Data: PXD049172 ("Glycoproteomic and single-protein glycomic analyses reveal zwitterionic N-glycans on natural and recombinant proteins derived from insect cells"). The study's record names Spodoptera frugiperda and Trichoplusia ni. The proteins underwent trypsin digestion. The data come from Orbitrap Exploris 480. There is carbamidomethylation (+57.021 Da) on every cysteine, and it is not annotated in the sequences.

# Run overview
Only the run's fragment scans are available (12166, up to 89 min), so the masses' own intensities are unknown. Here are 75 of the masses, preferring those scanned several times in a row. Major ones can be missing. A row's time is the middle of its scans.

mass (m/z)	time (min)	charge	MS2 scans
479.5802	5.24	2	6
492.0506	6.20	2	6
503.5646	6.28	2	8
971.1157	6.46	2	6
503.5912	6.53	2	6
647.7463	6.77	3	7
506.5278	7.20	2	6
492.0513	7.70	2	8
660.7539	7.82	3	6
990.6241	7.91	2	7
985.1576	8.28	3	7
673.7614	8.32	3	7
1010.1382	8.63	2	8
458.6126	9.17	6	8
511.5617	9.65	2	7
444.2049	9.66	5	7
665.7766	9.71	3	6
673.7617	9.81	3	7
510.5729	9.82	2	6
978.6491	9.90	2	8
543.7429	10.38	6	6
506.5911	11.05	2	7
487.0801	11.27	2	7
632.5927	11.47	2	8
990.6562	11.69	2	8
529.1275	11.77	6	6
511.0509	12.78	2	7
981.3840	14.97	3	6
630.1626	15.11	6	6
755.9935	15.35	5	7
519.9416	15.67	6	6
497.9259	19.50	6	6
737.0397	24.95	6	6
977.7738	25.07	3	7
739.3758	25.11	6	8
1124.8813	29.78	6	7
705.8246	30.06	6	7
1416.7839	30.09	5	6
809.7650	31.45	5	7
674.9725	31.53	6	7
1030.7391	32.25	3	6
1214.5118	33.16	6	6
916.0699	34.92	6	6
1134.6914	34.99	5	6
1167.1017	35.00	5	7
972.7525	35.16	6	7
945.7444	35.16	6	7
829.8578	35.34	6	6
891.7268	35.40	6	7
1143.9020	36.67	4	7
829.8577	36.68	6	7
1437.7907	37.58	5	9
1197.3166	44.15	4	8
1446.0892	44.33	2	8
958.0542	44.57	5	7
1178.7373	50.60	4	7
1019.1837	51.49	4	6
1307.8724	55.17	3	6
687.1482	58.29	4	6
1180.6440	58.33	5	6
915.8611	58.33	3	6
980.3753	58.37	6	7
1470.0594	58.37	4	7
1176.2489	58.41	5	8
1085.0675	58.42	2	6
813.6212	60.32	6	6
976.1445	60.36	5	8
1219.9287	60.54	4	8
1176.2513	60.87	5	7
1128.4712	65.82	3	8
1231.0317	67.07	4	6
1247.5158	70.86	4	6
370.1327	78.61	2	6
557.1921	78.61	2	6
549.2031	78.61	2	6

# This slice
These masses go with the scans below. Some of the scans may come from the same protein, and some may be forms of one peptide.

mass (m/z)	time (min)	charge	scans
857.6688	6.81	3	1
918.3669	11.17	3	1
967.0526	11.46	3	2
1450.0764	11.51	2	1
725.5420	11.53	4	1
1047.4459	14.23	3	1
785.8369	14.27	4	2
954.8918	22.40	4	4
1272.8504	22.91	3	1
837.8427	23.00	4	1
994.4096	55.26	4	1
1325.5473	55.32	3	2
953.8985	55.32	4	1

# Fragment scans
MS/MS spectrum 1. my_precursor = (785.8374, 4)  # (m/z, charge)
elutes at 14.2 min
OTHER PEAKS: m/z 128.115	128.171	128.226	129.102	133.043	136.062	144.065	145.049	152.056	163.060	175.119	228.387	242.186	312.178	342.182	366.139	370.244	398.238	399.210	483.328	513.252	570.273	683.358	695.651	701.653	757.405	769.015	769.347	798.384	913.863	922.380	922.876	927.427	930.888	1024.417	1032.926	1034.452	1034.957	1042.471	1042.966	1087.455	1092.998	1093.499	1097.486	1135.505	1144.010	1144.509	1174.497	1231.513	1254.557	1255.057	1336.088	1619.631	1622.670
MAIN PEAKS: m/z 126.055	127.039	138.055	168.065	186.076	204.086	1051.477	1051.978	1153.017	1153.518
Ions assigned: 175.119 = y1 +R | 312.178 = y2 +H | 399.210 = y3 +S | 513.252 = y4 +N | 570.273 = y5 +G | 683.358 = y6 +I | 342.182 = y6²⁺ | 798.384 = y7 +D | 927.427 = y8 +E | 1087.455 = y9 +C | 1174.497 = y10 +S | 1231.513 = y11 +G | 1619.631 = y14 +CNN | 930.888 = y16²⁺ +QL | 242.186 = b2 +LK | 370.244 = b3 +Q | 483.328 = b4 +L | 757.405 = b6 +CN | 922.380 = y16-NH3²⁺ | 138.055 = HexNAc fragment oxonium | 144.065 = HexNAc fragment oxonium | 168.065 = HexNAc-2H2O oxonium | 186.076 = HexNAc-H2O oxonium | 204.086 = HexNAc oxonium | 366.139 = HexHexNAc oxonium | 769.015 = Y1³⁺ | 1051.477 = Y0²⁺ | 1153.017 = Y1²⁺ | 1254.557 = Y2²⁺ | 133.043 = imm C(cam) | 769.347 = Y1³⁺ iso1 | 922.876 = y16-NH3²⁺ iso1 | 1051.978 = Y0²⁺ iso1 | 1153.518 = Y1²⁺ iso1 | 1255.057 = Y2²⁺ iso1
Suggested sequence: LKQLCNNGSCEDIGNSHR plus an N-glycan near 1038 Da; its composition is open
Confidence: 90%
Other contenders: none close
Protein: Neurogenic locus Notch protein isoform X1 (LOC118262320, A0A9R0DVQ9)

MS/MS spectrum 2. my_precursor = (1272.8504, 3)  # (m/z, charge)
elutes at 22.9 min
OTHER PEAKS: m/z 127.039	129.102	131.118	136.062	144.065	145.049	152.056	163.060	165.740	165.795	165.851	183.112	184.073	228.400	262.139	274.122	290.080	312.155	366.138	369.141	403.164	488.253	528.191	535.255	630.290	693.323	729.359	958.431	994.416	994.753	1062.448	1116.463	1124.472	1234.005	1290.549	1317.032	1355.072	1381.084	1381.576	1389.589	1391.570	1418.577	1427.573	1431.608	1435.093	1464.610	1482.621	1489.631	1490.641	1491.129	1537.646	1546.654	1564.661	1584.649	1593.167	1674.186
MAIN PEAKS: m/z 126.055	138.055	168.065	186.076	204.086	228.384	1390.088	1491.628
Ions assigned: 262.139 = y2 +DK | 535.255 = y4 +CI | 693.323 = y6 +GT | 274.122 = b2 +IC | 403.164 = b3 +E | 630.290 = b5 +IN | 729.359 = b6 +V | 958.431 = b8 +ND | 1489.631 = b12 | 129.102 = y1-H2O | 138.055 = HexNAc fragment oxonium | 144.065 = HexNAc fragment oxonium | 168.065 = HexNAc-2H2O oxonium | 186.076 = HexNAc-H2O oxonium | 204.086 = HexNAc oxonium | 366.138 = HexHexNAc oxonium | 528.191 = Hex2HexNAc oxonium | 994.416 = Y1³⁺ | 1389.589 = Y0²⁺ | 1491.129 = Y1²⁺ | 290.080 = CE internal | 1490.641 = b12 iso1
Suggested sequence: ICEINVNDCKQDACHNNGTCIDK with an N-glycan of about 1038 Da, composition not settled
Confidence: 90%
Other contenders: none close
Protein: Neurogenic locus Notch protein isoform X1 (LOC118262320, A0A9R0DVQ9)

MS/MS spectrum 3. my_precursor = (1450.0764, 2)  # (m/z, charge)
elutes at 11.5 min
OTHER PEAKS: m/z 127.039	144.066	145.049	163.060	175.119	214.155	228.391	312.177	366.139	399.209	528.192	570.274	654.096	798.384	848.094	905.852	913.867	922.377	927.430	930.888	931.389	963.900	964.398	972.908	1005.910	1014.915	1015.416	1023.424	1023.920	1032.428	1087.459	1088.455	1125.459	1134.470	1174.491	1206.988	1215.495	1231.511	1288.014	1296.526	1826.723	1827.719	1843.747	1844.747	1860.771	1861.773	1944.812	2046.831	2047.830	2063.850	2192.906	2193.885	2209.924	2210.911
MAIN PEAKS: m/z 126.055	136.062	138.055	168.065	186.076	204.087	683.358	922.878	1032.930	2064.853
Ions assigned: 175.119 = y1 +R | 312.177 = y2 +H | 399.209 = y3 +S | 570.274 = y5 +GN | 683.358 = y6 +I | 798.384 = y7 +D | 927.430 = y8 +E | 1087.459 = y9 +C | 1174.491 = y10 +S | 1231.511 = y11 +G | 214.155 = a2 | 138.055 = HexNAc fragment oxonium | 144.066 = HexNAc fragment oxonium | 168.065 = HexNAc-2H2O oxonium | 186.076 = HexNAc-H2O oxonium | 204.087 = HexNAc oxonium | 366.139 = HexHexNAc oxonium | 528.192 = Hex2HexNAc oxonium | 930.888 = Y0²⁺ | 1032.428 = Y1²⁺ | 1206.988 = Y2+Fuc²⁺ | 1860.771 = Y0 | 2063.850 = Y1 | 2209.924 = Y1+Fuc | 931.389 = Y0²⁺ iso1 | 1088.455 = y9 iso1 | 1861.773 = Y0 iso1
Suggested sequence: QLCNN[+1038.3751]GSCEDIGNSHR
Confidence: 90%
Other contenders: none close
Protein: Neurogenic locus Notch protein isoform X1 (LOC118262320, A0A9R0DVQ9)

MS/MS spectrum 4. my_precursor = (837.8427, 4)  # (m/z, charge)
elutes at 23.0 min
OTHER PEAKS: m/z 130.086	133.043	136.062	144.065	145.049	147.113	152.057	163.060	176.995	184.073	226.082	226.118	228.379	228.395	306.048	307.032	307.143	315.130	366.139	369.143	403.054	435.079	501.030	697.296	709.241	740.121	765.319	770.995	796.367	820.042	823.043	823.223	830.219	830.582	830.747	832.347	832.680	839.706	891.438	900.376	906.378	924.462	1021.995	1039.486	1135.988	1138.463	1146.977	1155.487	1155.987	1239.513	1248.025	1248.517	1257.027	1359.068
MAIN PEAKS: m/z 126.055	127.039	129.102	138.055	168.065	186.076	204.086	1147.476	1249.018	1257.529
Ions assigned: 147.113 = y1 +K | 307.143 = y2 +C | 697.296 = y6 | 796.367 = y7 +V | 924.462 = y8 +K | 1039.486 = y9 +D | 315.130 = b3 +QDA | 129.102 = y1-H2O | 130.086 = y1-NH3 | 226.082 = b2-H2O | 709.241 = b6-NH3 | 138.055 = HexNAc fragment oxonium | 144.065 = HexNAc fragment oxonium | 168.065 = HexNAc-2H2O oxonium | 186.076 = HexNAc-H2O oxonium | 204.086 = HexNAc oxonium | 366.139 = HexHexNAc oxonium | 1155.487 = Y0²⁺ | 1257.027 = Y1²⁺ | 133.043 = imm C(cam) | 1155.987 = Y0²⁺ iso1 | 1257.529 = Y1²⁺ iso1
Suggested sequence: QDACHNNGTCIDKVGGFECK plus an N-glycan near 1038 Da; its composition is open
Confidence: 90%
Other contenders: none close
Protein: Neurogenic locus Notch protein isoform X1 (LOC118262320, A0A9R0DVQ9)

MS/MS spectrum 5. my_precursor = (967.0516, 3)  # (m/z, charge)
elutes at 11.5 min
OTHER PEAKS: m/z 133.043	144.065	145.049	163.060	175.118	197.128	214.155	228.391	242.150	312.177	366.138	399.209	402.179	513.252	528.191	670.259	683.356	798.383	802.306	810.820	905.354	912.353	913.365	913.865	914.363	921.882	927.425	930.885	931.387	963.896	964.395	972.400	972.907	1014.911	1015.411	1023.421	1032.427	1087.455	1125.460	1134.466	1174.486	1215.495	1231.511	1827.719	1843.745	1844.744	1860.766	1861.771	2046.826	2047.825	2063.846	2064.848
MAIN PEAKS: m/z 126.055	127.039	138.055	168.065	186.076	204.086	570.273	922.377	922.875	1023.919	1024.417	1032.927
Ions assigned: 175.118 = y1 +R | 312.177 = y2 +H | 399.209 = y3 +S | 513.252 = y4 +N | 570.273 = y5 +G | 683.356 = y6 +I | 798.383 = y7 +D | 927.425 = y8 +E | 1087.455 = y9 +C | 1174.486 = y10 +S | 1231.511 = y11 +G | 242.150 = b2 +QL | 402.179 = b3 +C | 670.259 = b6-NH3 | 214.155 = a2 | 138.055 = HexNAc fragment oxonium | 144.065 = HexNAc fragment oxonium | 168.065 = HexNAc-2H2O oxonium | 186.076 = HexNAc-H2O oxonium | 204.086 = HexNAc oxonium | 366.138 = HexHexNAc oxonium | 528.191 = Hex2HexNAc oxonium | 930.885 = Y0²⁺ | 1032.427 = Y1²⁺ | 1860.766 = Y0 | 2063.846 = Y1 | 133.043 = imm C(cam) | 931.387 = Y0²⁺ iso1 | 1861.771 = Y0 iso1 | 2064.848 = Y1 iso1
Suggested sequence: QLCNNGSCEDIGNSHR, glycosylated (about 1038 Da of glycan, composition uncertain)
Confidence: 90%
Other contenders: none close
Protein: Neurogenic locus Notch protein isoform X1 (LOC118262320, A0A9R0DVQ9)

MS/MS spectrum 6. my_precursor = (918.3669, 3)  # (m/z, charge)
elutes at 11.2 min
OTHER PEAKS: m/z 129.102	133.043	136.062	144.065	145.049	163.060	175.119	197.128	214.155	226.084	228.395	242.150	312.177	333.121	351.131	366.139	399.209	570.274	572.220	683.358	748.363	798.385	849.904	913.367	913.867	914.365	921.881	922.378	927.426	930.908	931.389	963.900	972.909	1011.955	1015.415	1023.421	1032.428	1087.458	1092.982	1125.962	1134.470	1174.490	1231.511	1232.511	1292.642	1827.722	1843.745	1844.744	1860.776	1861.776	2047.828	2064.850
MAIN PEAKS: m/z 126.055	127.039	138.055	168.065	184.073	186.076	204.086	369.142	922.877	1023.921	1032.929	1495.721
Ions assigned: 175.119 = y1 +R | 312.177 = y2 +H | 399.209 = y3 +S | 570.274 = y5 +GN | 683.358 = y6 +I | 798.385 = y7 +D | 927.426 = y8 +E | 1087.458 = y9 +C | 1174.490 = y10 +S | 1231.511 = y11 +G | 242.150 = b2 +QL | 214.155 = a2 | 138.055 = HexNAc fragment oxonium | 144.065 = HexNAc fragment oxonium | 168.065 = HexNAc-2H2O oxonium | 186.076 = HexNAc-H2O oxonium | 204.086 = HexNAc oxonium | 366.139 = HexHexNAc oxonium | 1032.428 = Y1²⁺ | 1860.776 = Y0 | 133.043 = imm C(cam) | 1232.511 = y11 iso1 | 1861.776 = Y0 iso1
Suggested sequence: QLCNN[+892.3172]GSCEDIGNSHR
Confidence: 90%
Other contenders: none close
Protein: Neurogenic locus Notch protein isoform X1 (LOC118262320, A0A9R0DVQ9)

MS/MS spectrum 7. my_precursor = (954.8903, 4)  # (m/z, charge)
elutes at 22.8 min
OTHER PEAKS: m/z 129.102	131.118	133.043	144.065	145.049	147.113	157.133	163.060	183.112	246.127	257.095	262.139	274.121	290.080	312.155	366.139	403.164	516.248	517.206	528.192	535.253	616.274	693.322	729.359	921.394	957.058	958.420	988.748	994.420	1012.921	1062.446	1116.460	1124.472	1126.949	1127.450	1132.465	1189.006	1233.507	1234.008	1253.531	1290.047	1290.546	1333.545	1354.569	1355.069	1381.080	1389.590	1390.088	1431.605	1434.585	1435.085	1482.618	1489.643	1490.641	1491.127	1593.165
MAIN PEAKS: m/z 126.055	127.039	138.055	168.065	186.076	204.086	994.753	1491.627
Ions assigned: 147.113 = y1 +K | 262.139 = y2 +D | 535.253 = y4 +CI | 693.322 = y6 +GT | 274.121 = b2 +IC | 403.164 = b3 +E | 516.248 = b4 +I | 729.359 = b6 +NV | 958.420 = b8 +ND | 1489.643 = b12 | 129.102 = y1-H2O | 246.127 = a2 | 138.055 = HexNAc fragment oxonium | 144.065 = HexNAc fragment oxonium | 168.065 = HexNAc-2H2O oxonium | 186.076 = HexNAc-H2O oxonium | 204.086 = HexNAc oxonium | 366.139 = HexHexNAc oxonium | 528.192 = Hex2HexNAc oxonium | 994.420 = Y1³⁺ | 1389.590 = Y0²⁺ | 1491.127 = Y1²⁺ | 290.080 = CE internal | 517.206 = CEIN internal | 133.043 = imm C(cam) | 994.753 = Y1³⁺ iso1 | 1390.088 = Y0²⁺ iso1 | 1490.641 = b12 iso1 | 1491.627 = Y1²⁺ iso1
Suggested sequence: ICEINVNDCKQDACHNNGTCIDK with an N-glycan of about 1038 Da, composition not settled
Confidence: 90%
Other contenders: none close
Protein: Neurogenic locus Notch protein isoform X1 (LOC118262320, A0A9R0DVQ9)

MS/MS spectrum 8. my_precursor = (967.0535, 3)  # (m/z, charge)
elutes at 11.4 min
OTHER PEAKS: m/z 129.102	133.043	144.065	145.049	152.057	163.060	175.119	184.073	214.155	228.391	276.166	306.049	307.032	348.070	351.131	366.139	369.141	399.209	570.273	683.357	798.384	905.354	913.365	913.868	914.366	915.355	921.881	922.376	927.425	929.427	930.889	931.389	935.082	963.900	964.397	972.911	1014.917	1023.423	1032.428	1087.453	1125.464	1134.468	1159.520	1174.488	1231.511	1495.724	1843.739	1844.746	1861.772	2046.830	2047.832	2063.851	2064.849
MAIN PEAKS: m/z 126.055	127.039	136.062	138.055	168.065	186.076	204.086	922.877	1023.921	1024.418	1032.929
Ions assigned: 175.119 = y1 +R | 399.209 = y3 +SH | 570.273 = y5 +GN | 683.357 = y6 +I | 798.384 = y7 +D | 927.425 = y8 +E | 1087.453 = y9 +C | 1174.488 = y10 +S | 1231.511 = y11 +G | 214.155 = a2 | 138.055 = HexNAc fragment oxonium | 144.065 = HexNAc fragment oxonium | 168.065 = HexNAc-2H2O oxonium | 186.076 = HexNAc-H2O oxonium | 204.086 = HexNAc oxonium | 366.139 = HexHexNAc oxonium | 930.889 = Y0²⁺ | 1032.428 = Y1²⁺ | 2063.851 = Y1 | 133.043 = imm C(cam) | 931.389 = Y0²⁺ iso1
Suggested sequence: QLCNNGSCEDIGNSHR, glycosylated (about 1038 Da of glycan, composition uncertain)
Confidence: 90%
Other contenders: none close
Protein: Neurogenic locus Notch protein isoform X1 (LOC118262320, A0A9R0DVQ9)

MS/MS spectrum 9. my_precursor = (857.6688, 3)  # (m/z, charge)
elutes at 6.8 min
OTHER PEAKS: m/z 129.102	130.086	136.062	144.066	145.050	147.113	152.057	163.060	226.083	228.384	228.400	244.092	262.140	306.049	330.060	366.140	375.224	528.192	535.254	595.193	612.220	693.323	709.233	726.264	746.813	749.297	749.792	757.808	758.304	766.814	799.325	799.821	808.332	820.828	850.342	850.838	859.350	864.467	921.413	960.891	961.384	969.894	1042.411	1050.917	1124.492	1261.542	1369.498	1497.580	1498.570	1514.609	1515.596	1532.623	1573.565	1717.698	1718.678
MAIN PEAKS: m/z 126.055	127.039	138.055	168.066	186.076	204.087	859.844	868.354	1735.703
Ions assigned: 147.113 = y1 +K | 262.140 = y2 +D | 375.224 = y3 +I | 535.254 = y4 +C | 693.323 = y6 +GT | 921.413 = y8 +NN | 244.092 = b2 +QD | 612.220 = b5 +ACH | 726.264 = b6 +N | 129.102 = y1-H2O | 130.086 = y1-NH3 | 226.083 = b2-H2O | 595.193 = b5-NH3 | 709.233 = b6-NH3 | 1369.498 = b12-NH3 | 138.055 = HexNAc fragment oxonium | 144.066 = HexNAc fragment oxonium | 168.066 = HexNAc-2H2O oxonium | 186.076 = HexNAc-H2O oxonium | 204.087 = HexNAc oxonium | 366.140 = HexHexNAc oxonium | 528.192 = Hex2HexNAc oxonium | 766.814 = Y0²⁺ | 868.354 = Y1²⁺ | 969.894 = Y2²⁺ | 1050.917 = Y3²⁺ | 1532.623 = Y0 | 1735.703 = Y1
Suggested sequence: QDACHNN[+1038.3751]GTCIDK
Confidence: 90%
Other contenders: none close
Protein: Neurogenic locus Notch protein isoform X1 (LOC118262320, A0A9R0DVQ9)

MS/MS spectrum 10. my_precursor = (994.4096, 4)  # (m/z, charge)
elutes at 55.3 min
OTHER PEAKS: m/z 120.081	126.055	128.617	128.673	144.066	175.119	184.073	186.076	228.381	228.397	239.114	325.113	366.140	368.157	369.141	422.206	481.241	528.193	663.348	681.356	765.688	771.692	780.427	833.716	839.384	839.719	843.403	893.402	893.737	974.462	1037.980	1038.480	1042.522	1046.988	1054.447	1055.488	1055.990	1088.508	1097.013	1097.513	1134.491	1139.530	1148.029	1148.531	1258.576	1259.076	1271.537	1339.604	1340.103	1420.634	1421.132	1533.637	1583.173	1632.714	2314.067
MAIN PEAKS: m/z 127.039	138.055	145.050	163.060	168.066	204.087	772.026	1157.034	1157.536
Ions assigned: 175.119 = y1 +R | 239.114 = b2 +HT | 368.157 = b3 +E | 481.241 = b4 +I | 681.356 = b6 +SI | 780.427 = b7 +V | 1042.522 = b9 +FD | 1339.604 = b11 +HC | 663.348 = b6-H2O | 138.055 = HexNAc fragment oxonium | 144.066 = HexNAc fragment oxonium | 168.066 = HexNAc-2H2O oxonium | 186.076 = HexNAc-H2O oxonium | 204.087 = HexNAc oxonium | 366.140 = HexHexNAc oxonium | 528.193 = Hex2HexNAc oxonium | 771.692 = Y1³⁺ | 839.384 = Y2³⁺ | 893.402 = Y3³⁺ | 1055.488 = Y0²⁺ | 1157.034 = Y1²⁺ | 1258.576 = Y2²⁺ | 1420.634 = Y4²⁺ | 120.081 = imm F | 772.026 = Y1³⁺ iso1 | 839.719 = Y2³⁺ iso1 | 893.737 = Y3³⁺ iso1 | 1055.990 = Y0²⁺ iso1 | 1157.536 = Y1²⁺ iso1 | 1259.076 = Y2²⁺ iso1 | 1421.132 = Y4²⁺ iso1
Suggested sequence: HTEISIVFDHCFSN[+1864.6342]FTR
Confidence: 90%
Other contenders: none close
Protein: SFRICE_004009 (SFRICE_004009, A0A2H1VKQ0)

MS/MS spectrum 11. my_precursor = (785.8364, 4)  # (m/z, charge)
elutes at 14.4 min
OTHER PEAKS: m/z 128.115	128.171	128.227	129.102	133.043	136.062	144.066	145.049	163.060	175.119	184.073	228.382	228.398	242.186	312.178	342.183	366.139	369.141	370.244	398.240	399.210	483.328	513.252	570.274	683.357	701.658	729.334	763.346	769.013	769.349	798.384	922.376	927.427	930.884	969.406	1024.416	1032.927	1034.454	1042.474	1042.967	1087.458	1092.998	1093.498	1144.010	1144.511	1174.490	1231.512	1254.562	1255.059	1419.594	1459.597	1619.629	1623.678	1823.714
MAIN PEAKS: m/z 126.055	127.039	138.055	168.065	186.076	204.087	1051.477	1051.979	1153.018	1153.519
Ions assigned: 175.119 = y1 +R | 312.178 = y2 +H | 399.210 = y3 +S | 513.252 = y4 +N | 570.274 = y5 +G | 683.357 = y6 +I | 342.183 = y6²⁺ | 798.384 = y7 +D | 927.427 = y8 +E | 1087.458 = y9 +C | 1174.490 = y10 +S | 1231.512 = y11 +G | 1459.597 = y13 +NN | 1619.629 = y14 +C | 930.884 = y16²⁺ +QL | 242.186 = b2 +LK | 370.244 = b3 +Q | 483.328 = b4 +L | 1419.594 = b12 | 922.376 = y16-NH3²⁺ | 138.055 = HexNAc fragment oxonium | 144.066 = HexNAc fragment oxonium | 168.065 = HexNAc-2H2O oxonium | 186.076 = HexNAc-H2O oxonium | 204.087 = HexNAc oxonium | 366.139 = HexHexNAc oxonium | 769.013 = Y1³⁺ | 1051.477 = Y0²⁺ | 1153.018 = Y1²⁺ | 1254.562 = Y2²⁺ | 133.043 = imm C(cam) | 769.349 = Y1³⁺ iso1 | 1051.979 = Y0²⁺ iso1 | 1153.519 = Y1²⁺ iso1 | 1255.059 = Y2²⁺ iso1
Suggested sequence: LKQLCNN[+1038.3751]GSCEDIGNSHR
Confidence: 90%
Other contenders: none close
Protein: Neurogenic locus Notch protein isoform X1 (LOC118262320, A0A9R0DVQ9)

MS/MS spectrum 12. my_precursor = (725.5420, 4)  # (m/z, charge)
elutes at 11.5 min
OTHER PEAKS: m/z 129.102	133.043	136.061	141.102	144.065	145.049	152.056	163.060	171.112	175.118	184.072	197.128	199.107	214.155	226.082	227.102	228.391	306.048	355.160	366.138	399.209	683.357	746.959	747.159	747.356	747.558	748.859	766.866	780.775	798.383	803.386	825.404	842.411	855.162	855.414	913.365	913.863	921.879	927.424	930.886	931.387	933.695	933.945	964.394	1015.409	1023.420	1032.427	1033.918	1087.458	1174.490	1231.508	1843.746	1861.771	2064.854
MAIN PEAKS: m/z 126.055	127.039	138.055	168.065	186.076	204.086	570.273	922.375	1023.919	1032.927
Ions assigned: 175.118 = y1 +R | 399.209 = y3 +SH | 570.273 = y5 +GN | 683.357 = y6 +I | 798.383 = y7 +D | 927.424 = y8 +E | 1087.458 = y9 +C | 1174.490 = y10 +S | 1231.508 = y11 +G | 214.155 = a2 | 138.055 = HexNAc fragment oxonium | 144.065 = HexNAc fragment oxonium | 168.065 = HexNAc-2H2O oxonium | 186.076 = HexNAc-H2O oxonium | 204.086 = HexNAc oxonium | 366.138 = HexHexNAc oxonium | 930.886 = Y0²⁺ | 1032.427 = Y1²⁺ | 171.112 = IG internal | 133.043 = imm C(cam) | 931.387 = Y0²⁺ iso1 | 1032.927 = Y1²⁺ iso1
Suggested sequence: QLCNNGSCEDIGNSHR plus an N-glycan near 1038 Da; its composition is open
Confidence: 90%
Other contenders: none close
Protein: Neurogenic locus Notch protein isoform X1 (LOC118262320, A0A9R0DVQ9)

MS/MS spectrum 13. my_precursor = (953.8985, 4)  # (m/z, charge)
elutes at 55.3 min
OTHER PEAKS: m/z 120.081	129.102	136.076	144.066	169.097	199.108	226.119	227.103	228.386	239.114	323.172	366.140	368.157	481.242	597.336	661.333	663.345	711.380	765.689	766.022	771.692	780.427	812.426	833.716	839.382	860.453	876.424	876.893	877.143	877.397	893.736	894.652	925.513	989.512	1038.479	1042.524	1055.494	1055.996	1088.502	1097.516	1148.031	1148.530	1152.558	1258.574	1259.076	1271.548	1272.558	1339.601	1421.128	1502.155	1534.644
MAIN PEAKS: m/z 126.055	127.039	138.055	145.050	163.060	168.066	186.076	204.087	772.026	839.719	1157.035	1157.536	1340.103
Ions assigned: 239.114 = b2 +HT | 368.157 = b3 +E | 481.242 = b4 +I | 780.427 = b7 +SIV | 1042.524 = b9 +FD | 1339.601 = b11 +HC | 663.345 = b6-H2O | 138.055 = HexNAc fragment oxonium | 144.066 = HexNAc fragment oxonium | 168.066 = HexNAc-2H2O oxonium | 186.076 = HexNAc-H2O oxonium | 204.087 = HexNAc oxonium | 366.140 = HexHexNAc oxonium | 771.692 = Y1³⁺ | 839.382 = Y2³⁺ | 1055.494 = Y0²⁺ | 1157.035 = Y1²⁺ | 1258.574 = Y2²⁺ | 120.081 = imm F | 772.026 = Y1³⁺ iso1 | 839.719 = Y2³⁺ iso1 | 1055.996 = Y0²⁺ iso1 | 1157.536 = Y1²⁺ iso1 | 1259.076 = Y2²⁺ iso1
Suggested sequence: HTEISIVFDHCFSNFTR carrying about 1703 Da of N-glycan of unsettled composition
Confidence: 90%
Other contenders: none close
Protein: SFRICE_004009 (SFRICE_004009, A0A2H1VKQ0)

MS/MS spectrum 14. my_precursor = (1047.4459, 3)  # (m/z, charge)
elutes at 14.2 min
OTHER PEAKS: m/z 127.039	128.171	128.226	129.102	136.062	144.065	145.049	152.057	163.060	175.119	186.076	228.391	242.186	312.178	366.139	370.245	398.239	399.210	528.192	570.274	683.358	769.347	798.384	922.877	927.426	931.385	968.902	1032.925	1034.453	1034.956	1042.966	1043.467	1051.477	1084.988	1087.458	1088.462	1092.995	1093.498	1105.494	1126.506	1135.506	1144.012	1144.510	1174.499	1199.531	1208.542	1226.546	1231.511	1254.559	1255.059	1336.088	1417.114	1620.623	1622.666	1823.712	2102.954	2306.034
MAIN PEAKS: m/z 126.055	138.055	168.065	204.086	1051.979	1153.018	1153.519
Ions assigned: 175.119 = y1 +R | 312.178 = y2 +H | 399.210 = y3 +S | 570.274 = y5 +GN | 683.358 = y6 +I | 798.384 = y7 +D | 927.426 = y8 +E | 1087.458 = y9 +C | 1174.499 = y10 +S | 1231.511 = y11 +G | 242.186 = b2 +LK | 370.245 = b3 +Q | 138.055 = HexNAc fragment oxonium | 144.065 = HexNAc fragment oxonium | 168.065 = HexNAc-2H2O oxonium | 186.076 = HexNAc-H2O oxonium | 204.086 = HexNAc oxonium | 366.139 = HexHexNAc oxonium | 528.192 = Hex2HexNAc oxonium | 1051.477 = Y0²⁺ | 1153.018 = Y1²⁺ | 1254.559 = Y2²⁺ | 1051.979 = Y0²⁺ iso1 | 1088.462 = y9 iso1
Suggested sequence: LKQLCNN[+1038.3751]GSCEDIGNSHR
Confidence: 90%
Other contenders: none close
Protein: Neurogenic locus Notch protein isoform X1 (LOC118262320, A0A9R0DVQ9)

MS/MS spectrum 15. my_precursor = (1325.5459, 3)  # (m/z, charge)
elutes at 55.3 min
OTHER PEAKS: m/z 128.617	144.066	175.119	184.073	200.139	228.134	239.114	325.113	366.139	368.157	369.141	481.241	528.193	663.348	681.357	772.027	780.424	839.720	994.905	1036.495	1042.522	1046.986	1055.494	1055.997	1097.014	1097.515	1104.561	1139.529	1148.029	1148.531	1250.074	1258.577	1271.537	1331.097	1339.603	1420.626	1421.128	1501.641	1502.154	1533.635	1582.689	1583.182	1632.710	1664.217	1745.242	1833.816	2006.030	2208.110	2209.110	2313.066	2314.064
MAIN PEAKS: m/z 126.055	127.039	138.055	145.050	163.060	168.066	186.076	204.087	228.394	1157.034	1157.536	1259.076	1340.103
Ions assigned: 175.119 = y1 +R | 239.114 = b2 +HT | 368.157 = b3 +E | 481.241 = b4 +I | 681.357 = b6 +SI | 780.424 = b7 +V | 1042.522 = b9 +FD | 1339.603 = b11 +HC | 663.348 = b6-H2O | 138.055 = HexNAc fragment oxonium | 144.066 = HexNAc fragment oxonium | 168.066 = HexNAc-2H2O oxonium | 186.076 = HexNAc-H2O oxonium | 204.087 = HexNAc oxonium | 366.139 = HexHexNAc oxonium | 528.193 = Hex2HexNAc oxonium | 1055.494 = Y0²⁺ | 1157.034 = Y1²⁺ | 1258.577 = Y2²⁺ | 1420.626 = Y4²⁺ | 1501.641 = Y5²⁺ | 2313.066 = Y1 | 1055.997 = Y0²⁺ iso1 | 1157.536 = Y1²⁺ iso1 | 1259.076 = Y2²⁺ iso1 | 1502.154 = Y5²⁺ iso1 | 2314.064 = Y1 iso1
Suggested sequence: HTEISIVFDHCFSN[+1864.6342]FTR
Confidence: 90%
Other contenders: none close
Protein: SFRICE_004009 (SFRICE_004009, A0A2H1VKQ0)

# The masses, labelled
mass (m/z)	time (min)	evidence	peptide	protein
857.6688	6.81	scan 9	QDACHNN[+1038.3751]GTCIDK	Neurogenic locus Notch protein isoform X1 (A0A9R0DVQ9)
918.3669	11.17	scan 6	QLCNN[+892.3172]GSCEDIGNSHR	Neurogenic locus Notch protein isoform X1 (A0A9R0DVQ9)
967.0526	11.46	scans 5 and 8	QLCNNGSCEDIGNSHR with an N-glycan of about 1038 Da, composition not settled	Neurogenic locus Notch protein isoform X1 (A0A9R0DVQ9)
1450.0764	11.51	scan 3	QLCNN[+1038.3751]GSCEDIGNSHR	Neurogenic locus Notch protein isoform X1 (A0A9R0DVQ9)
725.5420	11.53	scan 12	QLCNNGSCEDIGNSHR plus an N-glycan near 1038 Da; its composition is open	Neurogenic locus Notch protein isoform X1 (A0A9R0DVQ9)
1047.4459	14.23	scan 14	LKQLCNN[+1038.3751]GSCEDIGNSHR	Neurogenic locus Notch protein isoform X1 (A0A9R0DVQ9)
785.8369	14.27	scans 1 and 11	LKQLCNNGSCEDIGNSHR plus an N-glycan near 1038 Da; its composition is open	Neurogenic locus Notch protein isoform X1 (A0A9R0DVQ9)
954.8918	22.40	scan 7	ICEINVNDCKQDACHNNGTCIDK with an N-glycan of about 1038 Da, composition not settled	Neurogenic locus Notch protein isoform X1 (A0A9R0DVQ9)
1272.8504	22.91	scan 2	ICEINVNDCKQDACHNNGTCIDK carrying about 1038 Da of N-glycan of unsettled composition	Neurogenic locus Notch protein isoform X1 (A0A9R0DVQ9)
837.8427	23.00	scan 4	QDACHNNGTCIDKVGGFECK carrying about 1038 Da of N-glycan of unsettled composition	Neurogenic locus Notch protein isoform X1 (A0A9R0DVQ9)
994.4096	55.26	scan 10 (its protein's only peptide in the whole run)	HTEISIVFDHCFSN[+1864.6342]FTR	SFRICE_004009 (A0A2H1VKQ0) (rests on one peptide)
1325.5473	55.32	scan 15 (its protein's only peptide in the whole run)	HTEISIVFDHCFSN[+1864.6342]FTR	SFRICE_004009 (A0A2H1VKQ0) (rests on one peptide)
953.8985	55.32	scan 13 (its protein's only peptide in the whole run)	HTEISIVFDHCFSNFTR carrying about 1703 Da of N-glycan of unsettled composition	SFRICE_004009 (A0A2H1VKQ0) (rests on one peptide)

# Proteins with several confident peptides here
- Scans 1, 2, 3, 4, 5, 6, 7, 8, 9, 11, 12 and 14: 5 peptides of Neurogenic locus Notch protein isoform X1 (LOC118262320, A0A9R0DVQ9). These scans cover residues 1145-1162 and 1249-1278 of its 2478 residues.